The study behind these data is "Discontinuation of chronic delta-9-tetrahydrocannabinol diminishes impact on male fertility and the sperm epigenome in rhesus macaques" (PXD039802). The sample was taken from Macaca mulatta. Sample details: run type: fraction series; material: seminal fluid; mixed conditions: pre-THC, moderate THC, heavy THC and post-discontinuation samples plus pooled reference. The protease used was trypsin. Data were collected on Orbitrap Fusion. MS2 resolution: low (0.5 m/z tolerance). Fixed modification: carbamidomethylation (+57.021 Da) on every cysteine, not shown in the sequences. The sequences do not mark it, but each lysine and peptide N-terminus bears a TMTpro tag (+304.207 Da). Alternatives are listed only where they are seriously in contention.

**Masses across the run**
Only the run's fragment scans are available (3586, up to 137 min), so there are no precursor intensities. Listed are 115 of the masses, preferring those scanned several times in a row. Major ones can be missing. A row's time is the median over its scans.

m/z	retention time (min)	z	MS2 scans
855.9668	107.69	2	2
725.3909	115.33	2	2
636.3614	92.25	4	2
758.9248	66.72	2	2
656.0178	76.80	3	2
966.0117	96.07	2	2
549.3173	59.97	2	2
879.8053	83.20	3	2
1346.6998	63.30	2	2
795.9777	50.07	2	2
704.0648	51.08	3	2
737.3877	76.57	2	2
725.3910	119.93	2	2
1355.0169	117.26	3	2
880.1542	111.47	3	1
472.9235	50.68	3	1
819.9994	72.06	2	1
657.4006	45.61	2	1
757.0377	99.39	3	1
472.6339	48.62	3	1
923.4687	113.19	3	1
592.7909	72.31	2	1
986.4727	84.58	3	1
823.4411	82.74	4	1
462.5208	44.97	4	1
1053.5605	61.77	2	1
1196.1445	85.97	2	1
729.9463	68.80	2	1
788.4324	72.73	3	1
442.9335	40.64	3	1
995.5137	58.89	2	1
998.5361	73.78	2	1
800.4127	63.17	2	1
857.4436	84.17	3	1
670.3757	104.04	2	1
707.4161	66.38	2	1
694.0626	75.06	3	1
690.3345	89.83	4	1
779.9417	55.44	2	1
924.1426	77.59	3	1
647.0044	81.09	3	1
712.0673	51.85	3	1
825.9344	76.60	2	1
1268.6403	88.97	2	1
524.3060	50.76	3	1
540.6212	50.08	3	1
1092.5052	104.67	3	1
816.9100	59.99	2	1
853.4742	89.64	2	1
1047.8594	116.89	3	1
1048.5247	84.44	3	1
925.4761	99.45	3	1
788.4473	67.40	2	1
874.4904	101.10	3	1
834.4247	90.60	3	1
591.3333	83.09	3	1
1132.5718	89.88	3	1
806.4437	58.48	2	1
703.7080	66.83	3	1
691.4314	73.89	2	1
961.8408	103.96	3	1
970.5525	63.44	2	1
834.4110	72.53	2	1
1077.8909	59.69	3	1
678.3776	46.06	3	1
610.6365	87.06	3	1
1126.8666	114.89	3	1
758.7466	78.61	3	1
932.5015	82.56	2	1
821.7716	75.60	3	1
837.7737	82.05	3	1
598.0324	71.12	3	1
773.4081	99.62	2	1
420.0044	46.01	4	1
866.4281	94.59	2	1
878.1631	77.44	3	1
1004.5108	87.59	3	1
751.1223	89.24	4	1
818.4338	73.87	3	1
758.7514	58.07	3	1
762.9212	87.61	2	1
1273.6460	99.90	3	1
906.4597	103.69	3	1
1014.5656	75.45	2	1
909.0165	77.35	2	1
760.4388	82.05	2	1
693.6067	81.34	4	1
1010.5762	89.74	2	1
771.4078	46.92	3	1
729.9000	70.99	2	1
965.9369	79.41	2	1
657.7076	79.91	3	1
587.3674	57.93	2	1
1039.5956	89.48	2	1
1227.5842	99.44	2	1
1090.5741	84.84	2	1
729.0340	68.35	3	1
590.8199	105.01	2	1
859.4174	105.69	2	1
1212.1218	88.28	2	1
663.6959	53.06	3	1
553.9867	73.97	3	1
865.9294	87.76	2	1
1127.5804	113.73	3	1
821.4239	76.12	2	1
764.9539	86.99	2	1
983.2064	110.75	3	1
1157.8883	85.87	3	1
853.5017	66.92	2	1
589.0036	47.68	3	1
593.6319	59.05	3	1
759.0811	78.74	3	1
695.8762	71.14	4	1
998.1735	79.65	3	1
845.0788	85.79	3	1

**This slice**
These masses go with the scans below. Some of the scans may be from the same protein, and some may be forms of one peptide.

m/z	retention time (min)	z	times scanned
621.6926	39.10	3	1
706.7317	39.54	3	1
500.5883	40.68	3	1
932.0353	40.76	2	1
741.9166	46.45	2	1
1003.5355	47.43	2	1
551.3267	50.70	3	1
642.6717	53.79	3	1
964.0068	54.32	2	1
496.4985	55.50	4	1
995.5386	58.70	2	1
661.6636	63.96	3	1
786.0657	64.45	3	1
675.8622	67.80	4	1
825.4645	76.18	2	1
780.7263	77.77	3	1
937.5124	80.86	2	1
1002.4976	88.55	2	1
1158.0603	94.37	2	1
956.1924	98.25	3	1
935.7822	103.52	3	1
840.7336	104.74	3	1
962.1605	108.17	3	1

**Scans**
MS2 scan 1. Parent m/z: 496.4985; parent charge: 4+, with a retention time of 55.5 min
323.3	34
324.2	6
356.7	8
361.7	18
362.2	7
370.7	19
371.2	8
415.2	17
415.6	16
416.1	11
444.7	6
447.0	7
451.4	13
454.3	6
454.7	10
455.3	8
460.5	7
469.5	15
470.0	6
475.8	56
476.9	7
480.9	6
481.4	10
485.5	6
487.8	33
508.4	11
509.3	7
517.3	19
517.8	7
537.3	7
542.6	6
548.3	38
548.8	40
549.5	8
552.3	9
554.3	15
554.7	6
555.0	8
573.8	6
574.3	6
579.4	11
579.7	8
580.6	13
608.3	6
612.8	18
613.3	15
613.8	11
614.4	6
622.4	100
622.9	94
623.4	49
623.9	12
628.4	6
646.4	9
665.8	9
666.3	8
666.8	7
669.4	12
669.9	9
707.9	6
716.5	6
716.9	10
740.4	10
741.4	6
Peptide candidates:
1. CSTSPLLEACTFHR (confidence 90%)
Fragment assignments: [(517.3, "y(8) 2+"), (622.4, "y(10) 2+"), (665.8, "y(11) 2+"), (716.5, "y(12) 2+"), (552.3, "b(2)"), (740.4, "b(4)"), (741.4, "b(4) iso1")]

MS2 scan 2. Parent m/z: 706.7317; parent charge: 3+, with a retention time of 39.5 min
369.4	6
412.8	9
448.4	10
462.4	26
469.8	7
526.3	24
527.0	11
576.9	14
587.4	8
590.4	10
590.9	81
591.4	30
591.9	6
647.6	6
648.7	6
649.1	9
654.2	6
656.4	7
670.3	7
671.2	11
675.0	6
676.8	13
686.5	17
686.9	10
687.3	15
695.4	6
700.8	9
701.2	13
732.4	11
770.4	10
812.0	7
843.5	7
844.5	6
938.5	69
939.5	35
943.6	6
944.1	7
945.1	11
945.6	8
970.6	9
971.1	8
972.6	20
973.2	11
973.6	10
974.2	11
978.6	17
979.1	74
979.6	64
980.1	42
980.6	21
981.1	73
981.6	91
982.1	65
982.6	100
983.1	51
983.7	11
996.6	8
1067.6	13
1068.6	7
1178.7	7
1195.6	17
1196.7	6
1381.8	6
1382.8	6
Peptide candidates:
1. KSVQEPANCHLAR (confidence 99%)
Fragment assignments: [(656.4, "y(5)"), (770.4, "y(6)"), (938.5, "y(8)"), (469.8, "y(8) 2+"), (1067.6, "y(9)"), (1195.6, "y(10)"), (1381.8, "y(12)"), (369.4, "b(1) 2+"), (462.4, "b(3) 2+"), (590.9, "b(5) 2+"), (675.0, "b(7) 2+"), (732.4, "b(8) 2+"), (812.0, "b(9) 2+"), (972.6, "b(12) 2+"), (649.1, "b(12) 3+"), (412.8, "b(2) 2+ or y(7)-NH3 2+"), (701.2, "p-H2O 3+"), (939.5, "y(8) iso1"), (1068.6, "y(9) iso1"), (1196.7, "y(10) iso1"), (1382.8, "y(12) iso1")]

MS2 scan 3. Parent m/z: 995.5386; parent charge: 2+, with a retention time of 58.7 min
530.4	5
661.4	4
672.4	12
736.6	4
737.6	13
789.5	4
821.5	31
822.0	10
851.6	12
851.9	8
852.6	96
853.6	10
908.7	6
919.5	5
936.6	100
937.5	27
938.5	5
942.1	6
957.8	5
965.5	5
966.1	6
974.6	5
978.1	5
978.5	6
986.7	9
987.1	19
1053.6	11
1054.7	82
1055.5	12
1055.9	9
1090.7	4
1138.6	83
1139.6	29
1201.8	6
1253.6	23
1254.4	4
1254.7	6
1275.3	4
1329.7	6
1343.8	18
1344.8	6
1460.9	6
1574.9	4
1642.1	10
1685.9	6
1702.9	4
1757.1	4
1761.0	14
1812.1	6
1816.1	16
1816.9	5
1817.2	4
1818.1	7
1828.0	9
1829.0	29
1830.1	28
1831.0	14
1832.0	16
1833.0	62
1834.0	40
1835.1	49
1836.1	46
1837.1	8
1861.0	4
Peptide candidates:
1. KDSDFQMNQLR (confidence 99%)
Fragment assignments: [(530.4, "y(4)"), (661.4, "y(5)"), (789.5, "y(6)"), (936.6, "y(7)"), (1138.6, "y(9)"), (1253.6, "y(10)"), (737.6, "b(1)"), (852.6, "b(2)"), (1054.7, "b(4)"), (1201.8, "b(5)"), (1329.7, "b(6)"), (1460.9, "b(7)"), (1574.9, "b(8)"), (1702.9, "b(9)"), (1816.1, "b(10)"), (919.5, "y(7)-NH3"), (1685.9, "b(9)-NH3"), (986.7, "p-H2O 2+"), (853.6, "b(2) iso1"), (937.5, "y(7) iso1"), (1139.6, "y(9) iso1")]

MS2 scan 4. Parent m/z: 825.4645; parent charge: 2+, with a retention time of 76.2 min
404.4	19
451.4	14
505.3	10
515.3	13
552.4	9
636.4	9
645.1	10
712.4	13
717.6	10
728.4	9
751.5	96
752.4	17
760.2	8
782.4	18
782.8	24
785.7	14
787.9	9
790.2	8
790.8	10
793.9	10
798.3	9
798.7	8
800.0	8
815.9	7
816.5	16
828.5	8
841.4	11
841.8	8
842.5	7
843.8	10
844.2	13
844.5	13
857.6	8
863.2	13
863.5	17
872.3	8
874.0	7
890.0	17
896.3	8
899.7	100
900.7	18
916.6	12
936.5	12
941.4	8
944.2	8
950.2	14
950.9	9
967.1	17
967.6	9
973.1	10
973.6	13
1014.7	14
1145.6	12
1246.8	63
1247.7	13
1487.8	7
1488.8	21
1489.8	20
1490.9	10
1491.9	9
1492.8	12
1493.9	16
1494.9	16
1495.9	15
Peptide candidates:
1. VTMDAPVSSVALR (confidence 90%)
Fragment assignments: [(828.5, "y(8)"), (899.7, "y(9)"), (1014.7, "y(10)"), (1145.6, "y(11)"), (1246.8, "y(12)"), (404.4, "b(1)"), (505.3, "b(2)"), (636.4, "b(3)"), (751.5, "b(4)"), (816.5, "p-H2O 2+"), (752.4, "b(4) iso1"), (900.7, "y(9) iso1"), (1247.7, "y(12) iso1")]

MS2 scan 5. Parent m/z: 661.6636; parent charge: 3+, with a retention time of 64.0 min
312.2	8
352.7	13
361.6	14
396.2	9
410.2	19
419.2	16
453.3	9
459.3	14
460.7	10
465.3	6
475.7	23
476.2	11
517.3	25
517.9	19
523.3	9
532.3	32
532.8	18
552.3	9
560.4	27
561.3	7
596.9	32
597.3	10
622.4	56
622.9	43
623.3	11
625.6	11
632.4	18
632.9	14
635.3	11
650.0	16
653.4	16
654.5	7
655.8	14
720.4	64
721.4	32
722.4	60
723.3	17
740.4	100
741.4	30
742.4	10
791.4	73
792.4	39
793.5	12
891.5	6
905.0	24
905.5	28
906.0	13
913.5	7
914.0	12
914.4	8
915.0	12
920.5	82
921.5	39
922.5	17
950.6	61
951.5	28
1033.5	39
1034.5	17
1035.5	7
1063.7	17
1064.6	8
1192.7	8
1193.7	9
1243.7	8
Same neutral mass as scan 1, at another charge, but 8 min later. Recurring here: scan 1's b(2), b(4), y(8) 2+ and y(10) 2+.
Peptide candidates:
1. CSTSPLLEACTFHR (confidence 99%)
Fragment assignments: [(312.2, "y(2)"), (459.3, "y(3)"), (560.4, "y(4)"), (720.4, "y(5)"), (791.4, "y(6)"), (396.2, "y(6) 2+"), (920.5, "y(7)"), (460.7, "y(7) 2+"), (1033.5, "y(8)"), (517.3, "y(8) 2+"), (1243.7, "y(10)"), (622.4, "y(10) 2+"), (465.3, "b(1)"), (552.3, "b(2)"), (653.4, "b(3)"), (740.4, "b(4)"), (950.6, "b(6)"), (1063.7, "b(7)"), (532.3, "b(7) 2+"), (1192.7, "b(8)"), (596.9, "b(8) 2+"), (632.4, "b(9) 2+"), (905.0, "b(13) 2+"), (635.3, "b(3)-H2O"), (722.4, "b(4)-H2O"), (523.3, "b(7)-H2O 2+"), (655.8, "p-H2O 3+"), (561.3, "y(4) iso1"), (654.5, "b(3) iso1"), (721.4, "y(5) iso1"), (723.3, "b(4)-H2O iso1"), (741.4, "b(4) iso1"), (792.4, "y(6) iso1"), (921.5, "y(7) iso1"), (951.5, "b(6) iso1"), (1034.5, "y(8) iso1"), (1064.6, "b(7) iso1")]

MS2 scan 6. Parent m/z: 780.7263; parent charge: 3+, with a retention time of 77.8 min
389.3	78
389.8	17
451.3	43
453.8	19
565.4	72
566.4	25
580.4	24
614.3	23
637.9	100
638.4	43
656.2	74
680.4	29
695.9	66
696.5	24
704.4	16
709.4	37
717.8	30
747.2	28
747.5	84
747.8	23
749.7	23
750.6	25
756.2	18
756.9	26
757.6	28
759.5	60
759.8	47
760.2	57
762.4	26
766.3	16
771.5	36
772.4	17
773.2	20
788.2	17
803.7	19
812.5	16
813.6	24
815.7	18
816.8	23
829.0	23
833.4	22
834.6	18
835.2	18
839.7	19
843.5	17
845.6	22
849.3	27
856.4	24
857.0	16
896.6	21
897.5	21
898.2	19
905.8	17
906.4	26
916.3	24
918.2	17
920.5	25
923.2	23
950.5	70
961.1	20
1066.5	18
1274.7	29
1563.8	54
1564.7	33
Peptide candidates:
1. LCMGPSPNLCEPN[Deamidated]NK (confidence 65%)
2. LCMGPSPNLCEPNN[Deamidated]K (confidence 35%)
Fragment assignments for the first candidate: [(451.3, "y(1)"), (565.4, "y(2)"), (680.4, "y(3)"), (389.3, "y(4) 2+"), (906.4, "y(5)"), (453.8, "y(5) 2+"), (1066.5, "y(6)"), (695.9, "y(9) 2+"), (788.2, "y(11) 2+"), (816.8, "y(12) 2+"), (709.4, "b(3)"), (766.3, "b(4)"), (950.5, "b(6)"), (1274.7, "b(9)"), (637.9, "b(9) 2+"), (717.8, "b(10) 2+"), (1563.8, "b(11)"), (759.5, "y(4)-H2O"), (566.4, "y(2) iso1"), (1564.7, "b(11) iso1")]

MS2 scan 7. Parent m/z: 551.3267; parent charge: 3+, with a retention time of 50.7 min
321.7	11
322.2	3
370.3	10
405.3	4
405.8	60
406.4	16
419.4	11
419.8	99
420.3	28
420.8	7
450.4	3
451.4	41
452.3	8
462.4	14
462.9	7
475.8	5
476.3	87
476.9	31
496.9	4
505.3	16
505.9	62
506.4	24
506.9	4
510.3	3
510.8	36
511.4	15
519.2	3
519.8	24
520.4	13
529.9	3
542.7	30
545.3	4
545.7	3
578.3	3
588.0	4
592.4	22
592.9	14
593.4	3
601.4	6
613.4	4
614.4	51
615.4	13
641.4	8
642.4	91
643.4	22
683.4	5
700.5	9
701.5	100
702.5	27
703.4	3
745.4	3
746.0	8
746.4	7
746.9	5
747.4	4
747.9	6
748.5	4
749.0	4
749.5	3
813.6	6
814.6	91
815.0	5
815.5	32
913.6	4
Peptide candidates:
1. AEHPVISYK (confidence 99%)
Fragment assignments: [(451.4, "y(1)"), (614.4, "y(2)"), (701.5, "y(3)"), (814.6, "y(4)"), (913.6, "y(5)"), (505.9, "y(6) 2+"), (505.3, "b(2)"), (642.4, "b(3)"), (321.7, "b(3) 2+"), (370.3, "b(4) 2+"), (419.8, "b(5) 2+"), (476.3, "b(6) 2+"), (519.8, "b(7) 2+"), (601.4, "b(8) 2+"), (683.4, "y(3)-H2O"), (510.8, "b(7)-H2O 2+"), (592.4, "b(8)-H2O 2+"), (452.3, "y(1) iso1"), (615.4, "y(2) iso1"), (643.4, "b(3) iso1"), (702.5, "y(3) iso1")]

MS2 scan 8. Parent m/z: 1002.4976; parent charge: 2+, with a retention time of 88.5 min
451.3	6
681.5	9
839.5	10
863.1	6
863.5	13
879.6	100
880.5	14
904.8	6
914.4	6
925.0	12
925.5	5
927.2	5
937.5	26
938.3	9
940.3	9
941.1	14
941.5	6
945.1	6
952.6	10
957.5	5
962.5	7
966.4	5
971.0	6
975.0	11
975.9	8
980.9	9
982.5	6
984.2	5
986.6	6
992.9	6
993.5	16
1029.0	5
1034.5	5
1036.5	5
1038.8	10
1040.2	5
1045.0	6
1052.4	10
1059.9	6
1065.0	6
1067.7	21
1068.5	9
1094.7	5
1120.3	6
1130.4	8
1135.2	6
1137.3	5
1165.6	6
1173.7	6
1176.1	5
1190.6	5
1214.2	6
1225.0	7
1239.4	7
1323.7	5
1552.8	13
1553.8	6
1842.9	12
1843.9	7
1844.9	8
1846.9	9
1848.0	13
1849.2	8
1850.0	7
Peptide candidates:
1. FTQSALDCMSVEVGR (confidence 90%)
Fragment assignments: [(937.5, "y(8)"), (1052.4, "y(9)"), (1165.6, "y(10)"), (1323.7, "y(12)"), (1552.8, "y(14)"), (681.5, "b(3)"), (839.5, "b(5)"), (952.6, "b(6)"), (1067.7, "b(7)"), (1034.5, "y(9)-H2O"), (993.5, "p-H2O 2+"), (938.3, "y(8) iso1"), (1068.5, "b(7) iso1"), (1553.8, "y(14) iso1")]

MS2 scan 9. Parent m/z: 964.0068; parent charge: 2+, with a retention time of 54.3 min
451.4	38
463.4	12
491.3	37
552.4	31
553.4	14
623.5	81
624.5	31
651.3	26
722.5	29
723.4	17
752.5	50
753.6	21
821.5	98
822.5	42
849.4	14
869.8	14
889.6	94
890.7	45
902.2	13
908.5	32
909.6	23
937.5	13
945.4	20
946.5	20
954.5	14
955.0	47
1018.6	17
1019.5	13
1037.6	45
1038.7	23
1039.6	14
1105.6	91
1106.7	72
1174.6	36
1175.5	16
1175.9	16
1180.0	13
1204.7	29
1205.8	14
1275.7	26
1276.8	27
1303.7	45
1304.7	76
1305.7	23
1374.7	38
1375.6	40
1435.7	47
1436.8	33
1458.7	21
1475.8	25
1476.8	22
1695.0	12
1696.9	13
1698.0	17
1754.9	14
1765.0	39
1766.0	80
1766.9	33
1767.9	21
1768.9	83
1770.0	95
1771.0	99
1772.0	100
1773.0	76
Peptide candidates:
1. WCAVSEHEATK selected as M+1 (confidence 99%)
Fragment assignments: [(451.4, "y(1)"), (552.4, "y(2)"), (623.5, "y(3)"), (752.5, "y(4)"), (889.6, "y(5)"), (1018.6, "y(6)"), (1105.6, "y(7)"), (1204.7, "y(8)"), (1275.7, "y(9)"), (1435.7, "y(10)"), (491.3, "b(1)"), (651.3, "b(2)"), (722.5, "b(3)"), (821.5, "b(4)"), (908.5, "b(5)"), (1037.6, "b(6)"), (1174.6, "b(7)"), (1303.7, "b(8)"), (1374.7, "b(9)"), (1475.8, "b(10)"), (463.4, "a(1)"), (954.5, "p-H2O 2+"), (624.5, "y(3) iso1"), (723.4, "b(3) iso1"), (753.6, "y(4) iso1"), (822.5, "b(4) iso1"), (890.7, "y(5) iso1"), (909.6, "b(5) iso1"), (1038.7, "b(6) iso1"), (1106.7, "y(7) iso1"), (1175.5, "b(7) iso1"), (1205.8, "y(8) iso1"), (1375.6, "b(9) iso1"), (1436.8, "y(10) iso1"), (1476.8, "b(10) iso1")]

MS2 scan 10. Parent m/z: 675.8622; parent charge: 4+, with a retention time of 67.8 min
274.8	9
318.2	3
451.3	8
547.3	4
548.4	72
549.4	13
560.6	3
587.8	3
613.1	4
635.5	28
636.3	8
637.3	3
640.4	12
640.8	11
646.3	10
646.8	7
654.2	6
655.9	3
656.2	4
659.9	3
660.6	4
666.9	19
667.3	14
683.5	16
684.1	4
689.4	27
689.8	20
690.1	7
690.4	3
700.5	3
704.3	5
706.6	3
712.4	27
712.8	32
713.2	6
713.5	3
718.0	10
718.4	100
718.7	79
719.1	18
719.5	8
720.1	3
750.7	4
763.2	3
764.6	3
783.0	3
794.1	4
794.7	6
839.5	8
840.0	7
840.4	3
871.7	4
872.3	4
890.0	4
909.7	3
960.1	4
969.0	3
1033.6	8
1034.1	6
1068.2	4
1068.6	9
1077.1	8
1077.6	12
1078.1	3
Peptide candidates:
1. WAVSEVQHHDAITGTESPK (confidence 99%)
Fragment assignments: [(451.3, "y(1)"), (548.4, "y(2)"), (274.8, "y(2) 2+"), (635.5, "y(3)"), (764.6, "y(4)"), (690.1, "b(9) 2+"), (783.0, "b(11) 2+"), (839.5, "b(12) 2+"), (890.0, "b(13) 2+"), (1033.6, "b(16) 2+"), (1077.1, "b(17) 2+"), (718.4, "b(17) 3+"), (549.4, "y(2) iso1"), (636.3, "y(3) iso1")]

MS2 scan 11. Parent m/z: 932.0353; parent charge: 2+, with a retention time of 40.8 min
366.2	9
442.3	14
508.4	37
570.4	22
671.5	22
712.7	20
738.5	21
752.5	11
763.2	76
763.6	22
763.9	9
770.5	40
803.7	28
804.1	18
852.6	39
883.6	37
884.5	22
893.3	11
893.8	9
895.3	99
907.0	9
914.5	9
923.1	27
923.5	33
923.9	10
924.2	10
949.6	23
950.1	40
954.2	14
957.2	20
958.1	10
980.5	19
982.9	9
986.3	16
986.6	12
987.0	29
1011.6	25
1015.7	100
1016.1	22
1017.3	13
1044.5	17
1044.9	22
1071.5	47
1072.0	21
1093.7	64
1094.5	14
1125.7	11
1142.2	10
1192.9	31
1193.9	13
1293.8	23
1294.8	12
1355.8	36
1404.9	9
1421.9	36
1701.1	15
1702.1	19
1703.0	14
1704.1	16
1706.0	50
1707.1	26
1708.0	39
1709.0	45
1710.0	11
Peptide candidates:
1. HQTVLQNTEGK (confidence 99%)
Fragment assignments: [(508.4, "y(2)"), (738.5, "y(4)"), (852.6, "y(5)"), (980.5, "y(6)"), (1093.7, "y(7)"), (1192.9, "y(8)"), (1293.8, "y(9)"), (1421.9, "y(10)"), (442.3, "b(1)"), (570.4, "b(2)"), (671.5, "b(3)"), (770.5, "b(4)"), (883.6, "b(5)"), (1011.6, "b(6)"), (1125.7, "b(7)"), (1355.8, "b(9)"), (752.5, "b(4)-H2O"), (923.1, "p-H2O 2+"), (884.5, "b(5) iso1"), (1193.9, "y(8) iso1"), (1294.8, "y(9) iso1")]

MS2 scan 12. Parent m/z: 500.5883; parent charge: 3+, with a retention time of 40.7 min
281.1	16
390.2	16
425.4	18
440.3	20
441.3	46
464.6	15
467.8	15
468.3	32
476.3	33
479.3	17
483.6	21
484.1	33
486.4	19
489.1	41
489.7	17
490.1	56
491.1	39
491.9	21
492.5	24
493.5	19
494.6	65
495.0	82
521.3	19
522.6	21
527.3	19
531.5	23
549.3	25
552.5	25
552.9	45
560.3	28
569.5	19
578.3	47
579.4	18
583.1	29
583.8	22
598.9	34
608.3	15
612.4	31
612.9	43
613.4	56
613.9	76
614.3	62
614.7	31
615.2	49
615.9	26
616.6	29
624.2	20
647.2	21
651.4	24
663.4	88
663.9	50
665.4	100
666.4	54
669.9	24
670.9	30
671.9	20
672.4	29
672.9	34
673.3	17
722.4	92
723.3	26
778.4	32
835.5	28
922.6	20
Peptide candidates:
1. WCALSHHER (confidence 99%)
Fragment assignments: [(441.3, "y(3)"), (578.3, "y(4)"), (665.4, "y(5)"), (778.4, "y(6)"), (390.2, "y(6) 2+"), (425.4, "y(7) 2+"), (651.4, "b(2)"), (722.4, "b(3)"), (835.5, "b(4)"), (922.6, "b(5)"), (598.9, "b(7) 2+"), (663.4, "b(8) 2+"), (560.3, "y(4)-H2O"), (521.3, "b(6)-H2O 2+"), (495.0, "p-H2O 3+"), (579.4, "y(4) iso1"), (666.4, "y(5) iso1"), (723.3, "b(3) iso1")]

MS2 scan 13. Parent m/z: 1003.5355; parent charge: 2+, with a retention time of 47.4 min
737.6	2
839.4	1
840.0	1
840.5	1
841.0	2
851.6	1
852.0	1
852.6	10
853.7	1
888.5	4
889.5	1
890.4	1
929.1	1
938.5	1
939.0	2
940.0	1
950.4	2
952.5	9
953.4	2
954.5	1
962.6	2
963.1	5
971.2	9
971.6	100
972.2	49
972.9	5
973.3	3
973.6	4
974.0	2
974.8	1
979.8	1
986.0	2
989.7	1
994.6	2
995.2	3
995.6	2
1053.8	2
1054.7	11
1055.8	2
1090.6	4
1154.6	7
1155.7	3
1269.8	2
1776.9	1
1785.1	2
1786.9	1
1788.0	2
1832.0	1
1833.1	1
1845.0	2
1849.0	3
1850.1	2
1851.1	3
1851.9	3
Relative to scan 3, this peptide measures about 15.99 Da heavier. Shared peaks include that scan's b(1), b(2) and b(4). Shifted by that mass: scan 3's b(10) to 1832.0, y(7) to 952.5, y(9) to 1154.6.
Peptide candidates:
1. KDSDFQM[Oxidation]NQLR (confidence 90%)
Fragment assignments: [(952.5, "y(7)"), (1154.6, "y(9)"), (737.6, "b(1)"), (852.6, "b(2)"), (1054.7, "b(4)"), (1832.0, "b(10)"), (994.6, "p-H2O 2+"), (853.7, "b(2) iso1"), (953.4, "y(7) iso1"), (1055.8, "b(4) iso1"), (1155.7, "y(9) iso1"), (1833.1, "b(10) iso1")]

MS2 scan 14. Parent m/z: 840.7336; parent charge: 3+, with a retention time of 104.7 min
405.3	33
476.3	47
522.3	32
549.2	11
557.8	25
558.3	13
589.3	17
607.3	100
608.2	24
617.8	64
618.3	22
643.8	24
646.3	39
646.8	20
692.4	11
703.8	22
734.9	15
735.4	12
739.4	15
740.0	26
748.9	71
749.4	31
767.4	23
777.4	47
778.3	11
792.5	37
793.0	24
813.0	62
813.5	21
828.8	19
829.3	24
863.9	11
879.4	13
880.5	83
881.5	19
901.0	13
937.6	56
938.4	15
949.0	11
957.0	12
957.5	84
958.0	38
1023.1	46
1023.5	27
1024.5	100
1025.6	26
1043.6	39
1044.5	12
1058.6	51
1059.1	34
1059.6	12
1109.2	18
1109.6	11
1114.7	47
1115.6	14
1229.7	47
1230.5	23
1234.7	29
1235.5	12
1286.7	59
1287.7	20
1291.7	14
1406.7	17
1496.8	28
Peptide candidates: no peptide assigned

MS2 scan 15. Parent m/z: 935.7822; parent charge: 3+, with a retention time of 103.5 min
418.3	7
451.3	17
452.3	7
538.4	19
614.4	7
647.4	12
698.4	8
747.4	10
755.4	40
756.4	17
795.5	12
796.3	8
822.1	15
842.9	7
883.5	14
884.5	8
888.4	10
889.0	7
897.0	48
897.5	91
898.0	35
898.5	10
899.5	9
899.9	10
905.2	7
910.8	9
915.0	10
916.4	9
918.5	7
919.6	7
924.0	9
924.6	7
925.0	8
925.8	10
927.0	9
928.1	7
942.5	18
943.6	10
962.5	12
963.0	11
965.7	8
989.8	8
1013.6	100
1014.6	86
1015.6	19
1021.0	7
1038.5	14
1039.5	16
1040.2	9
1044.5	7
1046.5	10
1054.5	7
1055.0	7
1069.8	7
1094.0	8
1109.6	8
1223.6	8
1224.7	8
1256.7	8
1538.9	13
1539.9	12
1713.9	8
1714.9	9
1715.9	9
Peptide candidates:
1. IDFDFAPGSFDDQYQGCSK (confidence 99%)
Fragment assignments: [(451.3, "y(1)"), (538.4, "y(2)"), (698.4, "y(3)"), (755.4, "y(4)"), (883.5, "y(5)"), (1046.5, "y(6)"), (897.0, "y(13) 2+"), (418.3, "b(1)"), (795.5, "b(4)"), (942.5, "b(5)"), (1013.6, "b(6)"), (924.6, "b(5)-H2O"), (888.4, "y(13)-NH3 2+ or y(13)-H2O 2+"), (452.3, "y(1) iso1"), (756.4, "y(4) iso1"), (796.3, "b(4) iso1"), (884.5, "y(5) iso1"), (943.6, "b(5) iso1")]

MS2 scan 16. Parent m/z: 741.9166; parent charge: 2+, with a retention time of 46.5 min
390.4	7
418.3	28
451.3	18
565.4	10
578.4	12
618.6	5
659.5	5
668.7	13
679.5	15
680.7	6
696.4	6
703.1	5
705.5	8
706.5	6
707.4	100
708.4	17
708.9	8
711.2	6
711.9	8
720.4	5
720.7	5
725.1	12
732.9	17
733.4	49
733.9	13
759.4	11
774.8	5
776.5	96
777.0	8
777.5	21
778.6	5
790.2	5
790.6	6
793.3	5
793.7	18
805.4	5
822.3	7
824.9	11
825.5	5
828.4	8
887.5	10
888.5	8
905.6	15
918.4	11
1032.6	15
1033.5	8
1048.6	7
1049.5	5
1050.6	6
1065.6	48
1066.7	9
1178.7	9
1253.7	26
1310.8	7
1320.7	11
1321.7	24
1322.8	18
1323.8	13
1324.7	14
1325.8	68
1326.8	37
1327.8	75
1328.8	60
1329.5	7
Peptide candidates:
1. LCEPNNK (confidence 99%)
Fragment assignments: [(451.3, "y(1)"), (565.4, "y(2)"), (776.5, "y(4)"), (905.6, "y(5)"), (1065.6, "y(6)"), (418.3, "b(1)"), (578.4, "b(2)"), (707.4, "b(3)"), (918.4, "b(5)"), (1032.6, "b(6)"), (759.4, "y(4)-NH3"), (887.5, "y(5)-H2O"), (1048.6, "y(6)-NH3"), (390.4, "a(1)"), (679.5, "y(3) or a(3)"), (732.9, "p-H2O 2+"), (708.4, "b(3) iso1"), (1033.5, "b(6) iso1"), (1049.5, "y(6)-NH3 iso1"), (1066.7, "y(6) iso1")]

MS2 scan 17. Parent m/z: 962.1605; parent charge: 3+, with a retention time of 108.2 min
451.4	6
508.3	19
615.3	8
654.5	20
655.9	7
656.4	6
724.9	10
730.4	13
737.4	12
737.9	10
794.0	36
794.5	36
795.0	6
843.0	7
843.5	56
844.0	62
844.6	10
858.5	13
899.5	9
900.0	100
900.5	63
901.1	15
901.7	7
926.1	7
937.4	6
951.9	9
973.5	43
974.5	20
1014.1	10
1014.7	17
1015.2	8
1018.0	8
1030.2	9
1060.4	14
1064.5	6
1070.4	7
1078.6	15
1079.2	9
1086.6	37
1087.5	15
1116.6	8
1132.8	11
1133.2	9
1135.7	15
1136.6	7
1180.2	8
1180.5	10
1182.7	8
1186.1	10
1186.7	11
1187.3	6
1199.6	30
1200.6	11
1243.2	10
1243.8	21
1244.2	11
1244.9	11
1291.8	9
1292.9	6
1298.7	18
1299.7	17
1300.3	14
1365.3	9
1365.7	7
Peptide candidates:
1. HLVPVANDCYIVLLDQDTNLMH (confidence 99%)
Fragment assignments: [(615.3, "y(5)"), (730.4, "y(6)"), (858.5, "y(7)"), (973.5, "y(8)"), (1086.6, "y(9)"), (1199.6, "y(10)"), (1298.7, "y(11)"), (1018.0, "y(17) 2+"), (654.5, "b(3)"), (655.9, "b(9) 2+"), (737.4, "b(10) 2+"), (794.0, "b(11) 2+"), (843.5, "b(12) 2+"), (900.0, "b(13) 2+"), (1014.1, "b(15) 2+"), (1135.7, "b(17) 2+"), (1186.1, "b(18) 2+"), (1243.2, "b(19) 2+"), (1365.3, "b(21) 2+"), (1182.7, "y(10)-NH3"), (1132.8, "b(8)-H2O"), (974.5, "y(8) iso1"), (1087.5, "y(9) iso1"), (1200.6, "y(10) iso1")]

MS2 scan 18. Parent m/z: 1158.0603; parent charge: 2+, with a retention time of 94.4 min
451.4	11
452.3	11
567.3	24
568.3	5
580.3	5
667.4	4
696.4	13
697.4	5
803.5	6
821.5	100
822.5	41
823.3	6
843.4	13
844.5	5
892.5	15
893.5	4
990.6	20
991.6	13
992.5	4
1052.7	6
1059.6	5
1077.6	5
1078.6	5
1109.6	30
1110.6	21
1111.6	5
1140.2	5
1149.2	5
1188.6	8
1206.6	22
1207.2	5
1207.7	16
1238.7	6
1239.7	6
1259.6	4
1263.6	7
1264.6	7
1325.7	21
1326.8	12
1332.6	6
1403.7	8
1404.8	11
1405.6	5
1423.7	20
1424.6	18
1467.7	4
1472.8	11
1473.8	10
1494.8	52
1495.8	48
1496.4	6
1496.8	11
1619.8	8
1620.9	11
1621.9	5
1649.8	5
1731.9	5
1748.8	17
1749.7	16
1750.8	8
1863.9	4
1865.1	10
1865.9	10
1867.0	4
Peptide candidates:
1. FDEFFSEGCAPGSEK (confidence 99%)
Fragment assignments: [(451.4, "y(1)"), (580.3, "y(2)"), (667.4, "y(3)"), (821.5, "y(5)"), (892.5, "y(6)"), (1052.7, "y(7)"), (1109.6, "y(8)"), (1238.7, "y(9)"), (1325.7, "y(10)"), (1472.8, "y(11)"), (1619.8, "y(12)"), (1748.8, "y(13)"), (1863.9, "y(14)"), (452.3, "b(1)"), (567.3, "b(2)"), (696.4, "b(3)"), (843.4, "b(4)"), (990.6, "b(5)"), (1077.6, "b(6)"), (1206.6, "b(7)"), (1263.6, "b(8)"), (1423.7, "b(9)"), (1494.8, "b(10)"), (1865.1, "b(14)"), (803.5, "y(5)-H2O"), (1731.9, "y(13)-NH3"), (1059.6, "b(6)-H2O"), (1188.6, "b(7)-H2O"), (1620.9, "a(12)"), (1149.2, "p-H2O 2+"), (568.3, "b(2) iso1"), (697.4, "b(3) iso1"), (822.5, "y(5) iso1"), (844.5, "b(4) iso1"), (893.5, "y(6) iso1"), (991.6, "b(5) iso1"), (1110.6, "y(8) iso1"), (1326.8, "y(10) iso1"), (1424.6, "b(9) iso1"), (1473.8, "y(11) iso1"), (1495.8, "b(10) iso1"), (1749.7, "y(13) iso1"), (1865.9, "b(14) iso1")]

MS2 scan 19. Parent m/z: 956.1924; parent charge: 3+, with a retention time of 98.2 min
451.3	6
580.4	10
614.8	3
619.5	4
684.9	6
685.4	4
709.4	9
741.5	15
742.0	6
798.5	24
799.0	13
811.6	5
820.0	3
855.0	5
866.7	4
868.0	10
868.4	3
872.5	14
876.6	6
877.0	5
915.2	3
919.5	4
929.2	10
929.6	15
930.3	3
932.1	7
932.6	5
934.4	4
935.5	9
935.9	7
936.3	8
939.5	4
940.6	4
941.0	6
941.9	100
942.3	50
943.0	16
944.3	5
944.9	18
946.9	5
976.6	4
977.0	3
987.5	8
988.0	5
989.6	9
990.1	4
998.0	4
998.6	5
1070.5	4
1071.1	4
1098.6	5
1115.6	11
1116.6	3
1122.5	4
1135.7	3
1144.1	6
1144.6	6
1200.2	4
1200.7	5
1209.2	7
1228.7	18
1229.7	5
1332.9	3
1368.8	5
Peptide candidates:
1. EKEELMLR[Deamidated]LQDYEEK (confidence 90%)
Fragment assignments: [(451.3, "y(1)"), (580.4, "y(2)"), (709.4, "y(3)"), (872.5, "y(4)"), (987.5, "y(5)"), (1115.6, "y(6)"), (1228.7, "y(7)"), (614.8, "y(7) 2+"), (866.7, "b(2)"), (1368.8, "b(6)"), (820.0, "b(8) 2+"), (876.6, "b(9) 2+"), (940.6, "b(10) 2+"), (1144.1, "b(13) 2+"), (1098.6, "y(6)-NH3"), (868.0, "b(9)-NH3 2+ or b(9)-H2O 2+"), (989.6, "b(11)-NH3 2+ or b(11)-H2O 2+"), (1116.6, "y(6) iso1"), (1229.7, "y(7) iso1")]

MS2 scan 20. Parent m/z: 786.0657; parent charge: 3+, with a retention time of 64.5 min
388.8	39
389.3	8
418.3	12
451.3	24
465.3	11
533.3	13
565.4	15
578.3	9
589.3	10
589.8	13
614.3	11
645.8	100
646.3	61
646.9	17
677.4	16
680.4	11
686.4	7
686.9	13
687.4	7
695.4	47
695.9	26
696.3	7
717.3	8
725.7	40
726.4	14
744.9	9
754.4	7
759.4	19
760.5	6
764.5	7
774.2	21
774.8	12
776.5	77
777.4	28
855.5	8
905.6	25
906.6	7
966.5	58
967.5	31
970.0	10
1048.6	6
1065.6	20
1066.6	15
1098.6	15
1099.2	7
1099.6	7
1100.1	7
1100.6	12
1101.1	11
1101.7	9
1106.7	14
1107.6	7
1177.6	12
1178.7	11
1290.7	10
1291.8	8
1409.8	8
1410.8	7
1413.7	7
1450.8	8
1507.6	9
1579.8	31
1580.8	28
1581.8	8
Peptide candidates:
1. LCM[Oxidation]GPSPNLCEPNNK selected as M+1 (confidence 99%)
Fragment assignments: [(451.3, "y(1)"), (565.4, "y(2)"), (776.5, "y(4)"), (388.8, "y(4) 2+"), (905.6, "y(5)"), (1065.6, "y(6)"), (533.3, "y(6) 2+"), (695.4, "y(9) 2+"), (418.3, "b(1)"), (578.3, "b(2)"), (966.5, "b(6)"), (1177.6, "b(8)"), (589.3, "b(8) 2+"), (1290.7, "b(9)"), (645.8, "b(9) 2+"), (1450.8, "b(10)"), (725.7, "b(10) 2+"), (1579.8, "b(11)"), (759.4, "y(4)-NH3"), (1048.6, "y(6)-NH3"), (686.4, "y(9)-H2O 2+"), (764.5, "b(4)-H2O"), (754.4, "a(4)"), (760.5, "y(4)-NH3 iso1"), (777.4, "y(4) iso1"), (906.6, "y(5) iso1"), (967.5, "b(6) iso1"), (1066.6, "y(6) iso1"), (1291.8, "b(9) iso1"), (1580.8, "b(11) iso1")]

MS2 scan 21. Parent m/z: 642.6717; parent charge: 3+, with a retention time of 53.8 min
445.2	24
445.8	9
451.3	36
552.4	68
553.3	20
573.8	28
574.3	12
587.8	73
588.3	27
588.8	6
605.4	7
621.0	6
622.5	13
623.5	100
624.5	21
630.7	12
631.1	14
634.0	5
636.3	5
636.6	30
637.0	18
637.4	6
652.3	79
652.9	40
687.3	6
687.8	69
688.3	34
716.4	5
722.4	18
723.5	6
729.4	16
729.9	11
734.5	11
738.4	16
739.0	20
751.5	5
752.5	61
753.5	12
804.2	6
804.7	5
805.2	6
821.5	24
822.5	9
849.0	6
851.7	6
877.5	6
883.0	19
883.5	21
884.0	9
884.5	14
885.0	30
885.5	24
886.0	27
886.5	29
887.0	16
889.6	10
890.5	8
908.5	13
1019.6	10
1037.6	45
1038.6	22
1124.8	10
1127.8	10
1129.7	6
Peptide candidates:
1. WCAVSEHEATK (confidence 99%)
Fragment assignments: [(451.3, "y(1)"), (552.4, "y(2)"), (623.5, "y(3)"), (752.5, "y(4)"), (889.6, "y(5)"), (445.2, "y(5) 2+"), (722.4, "b(3)"), (821.5, "b(4)"), (908.5, "b(5)"), (1037.6, "b(6)"), (587.8, "b(7) 2+"), (652.3, "b(8) 2+"), (687.8, "b(9) 2+"), (738.4, "b(10) 2+"), (605.4, "y(3)-H2O"), (734.5, "y(4)-H2O"), (729.4, "b(10)-H2O 2+"), (636.6, "p-H2O 3+"), (624.5, "y(3) iso1"), (723.5, "b(3) iso1"), (753.5, "y(4) iso1"), (822.5, "b(4) iso1"), (1038.6, "b(6) iso1")]

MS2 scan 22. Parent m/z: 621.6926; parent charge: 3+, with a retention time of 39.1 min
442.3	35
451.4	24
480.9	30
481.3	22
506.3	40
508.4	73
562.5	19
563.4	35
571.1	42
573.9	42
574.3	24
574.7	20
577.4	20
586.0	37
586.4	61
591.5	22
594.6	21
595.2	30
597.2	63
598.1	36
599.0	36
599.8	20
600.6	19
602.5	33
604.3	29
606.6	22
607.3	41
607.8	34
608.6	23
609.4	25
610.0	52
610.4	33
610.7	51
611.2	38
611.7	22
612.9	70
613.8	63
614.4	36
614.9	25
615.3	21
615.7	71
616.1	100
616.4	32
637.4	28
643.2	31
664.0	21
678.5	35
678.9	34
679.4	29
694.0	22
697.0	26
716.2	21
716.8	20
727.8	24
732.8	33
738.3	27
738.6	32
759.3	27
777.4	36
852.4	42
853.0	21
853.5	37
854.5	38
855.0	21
Same neutral mass as scan 11, at another charge, but 2 min earlier. The peaks in common include that scan's y(2), y(4) and y(5).
Peptide candidates:
1. HQTVLQNTEGK (confidence 95%)
Fragment assignments: [(451.4, "y(1)"), (508.4, "y(2)"), (637.4, "y(3)"), (738.6, "y(4)"), (852.4, "y(5)"), (597.2, "y(8) 2+"), (506.3, "b(6) 2+"), (563.4, "b(7) 2+"), (678.5, "b(9) 2+"), (442.3, "b(1) or b(5) 2+"), (616.1, "p-H2O 3+")]

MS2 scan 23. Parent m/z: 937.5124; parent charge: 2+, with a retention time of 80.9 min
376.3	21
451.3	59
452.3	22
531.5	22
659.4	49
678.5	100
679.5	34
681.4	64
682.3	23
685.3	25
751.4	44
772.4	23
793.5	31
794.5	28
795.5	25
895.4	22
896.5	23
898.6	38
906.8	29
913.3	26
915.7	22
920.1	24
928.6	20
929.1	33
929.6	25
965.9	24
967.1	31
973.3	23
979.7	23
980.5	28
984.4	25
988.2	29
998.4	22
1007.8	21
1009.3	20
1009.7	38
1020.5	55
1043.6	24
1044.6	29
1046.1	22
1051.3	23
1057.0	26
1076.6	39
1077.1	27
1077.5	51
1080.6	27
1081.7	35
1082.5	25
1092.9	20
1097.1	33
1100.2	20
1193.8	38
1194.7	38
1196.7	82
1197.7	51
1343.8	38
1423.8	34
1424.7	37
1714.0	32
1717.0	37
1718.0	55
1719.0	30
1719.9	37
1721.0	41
Peptide candidates:
1. SSSDLTWDNLK (confidence 99%)
Fragment assignments: [(678.5, "y(3)"), (793.5, "y(4)"), (979.7, "y(5)"), (1080.6, "y(6)"), (1193.8, "y(7)"), (681.4, "b(4)"), (794.5, "b(5)"), (895.4, "b(6)"), (1081.7, "b(7)"), (1196.7, "b(8)"), (1423.8, "b(10)"), (451.3, "y(1) or a(2)"), (928.6, "p-H2O 2+"), (679.5, "y(3) iso1"), (682.3, "b(4) iso1"), (1082.5, "b(7) iso1"), (1197.7, "b(8) iso1"), (1424.7, "b(10) iso1")]

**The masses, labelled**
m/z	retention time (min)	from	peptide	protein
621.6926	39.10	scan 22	HQTVLQNTEGK	Serotransferrin (F7DHR8)
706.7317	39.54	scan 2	KSVQEPANCHLAR	Serotransferrin (F7DHR8)
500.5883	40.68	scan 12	WCALSHHER	Serotransferrin (F7DHR8)
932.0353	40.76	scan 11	HQTVLQNTEGK	Serotransferrin (F7DHR8)
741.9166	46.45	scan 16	LCEPNNK	Serotransferrin (F7DHR8)
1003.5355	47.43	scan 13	KDSDFQM[Oxidation]NQLR	Serotransferrin (F7DHR8)
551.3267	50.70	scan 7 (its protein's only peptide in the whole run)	AEHPVISYK	SEMA5A (rests on one peptide)
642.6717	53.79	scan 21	WCAVSEHEATK	Serotransferrin (F7DHR8)
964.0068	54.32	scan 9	WCAVSEHEATK selected as M+1	Serotransferrin (F7DHR8)
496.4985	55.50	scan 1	CSTSPLLEACTFHR	Serotransferrin (F7DHR8)
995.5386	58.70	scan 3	KDSDFQMNQLR	Serotransferrin (F7DHR8)
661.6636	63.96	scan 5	CSTSPLLEACTFHR	Serotransferrin (F7DHR8)
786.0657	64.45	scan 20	LCM[Oxidation]GPSPNLCEPNNK selected as M+1	Serotransferrin (F7DHR8)
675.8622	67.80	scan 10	WAVSEVQHHDAITGTESPK	Alpha-mannosidase (G7MSI5)
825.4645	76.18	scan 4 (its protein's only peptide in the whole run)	VTMDAPVSSVALR	RGN (rests on one peptide)
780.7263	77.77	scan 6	LCMGPSPNLCEPN[Deamidated]NK (site uncertain)	Serotransferrin (F7DHR8)
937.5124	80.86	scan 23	SSSDLTWDNLK	Serotransferrin (F7DHR8)
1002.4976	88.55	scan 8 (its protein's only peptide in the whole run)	FTQSALDCMSVEVGR	DCTN1 (rests on one peptide)
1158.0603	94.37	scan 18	FDEFFSEGCAPGSEK	Serotransferrin (F7DHR8)
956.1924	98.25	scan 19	EKEELMLR[Deamidated]LQDYEEK	EZR
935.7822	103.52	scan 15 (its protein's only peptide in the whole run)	IDFDFAPGSFDDQYQGCSK	NAD(P)(+)--arginine ADP-ribosyltransferase (G7N6E9) (rests on one peptide)
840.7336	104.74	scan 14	unknown	-
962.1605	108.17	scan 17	HLVPVANDCYIVLLDQDTNLMH	Alpha-mannosidase (G7MSI5)

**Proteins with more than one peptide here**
- Scans 1, 2, 3, 5, 6, 9, 11, 12, 13, 16, 18, 20, 21, 22 and 23: 10 peptides of Serotransferrin (TF, F7DHR8). These scans cover residues 27-37, 122-132, 363-371, 454-464, 495-509, 516-530, 554-564, 588-600 and 684-697 of its 698 residues.
- Scans 10 and 17: 2 peptides of Alpha-mannosidase (EGK_15552, G7MSI5). These scans cover residues 412-430 and 579-600 of its 1009 residues.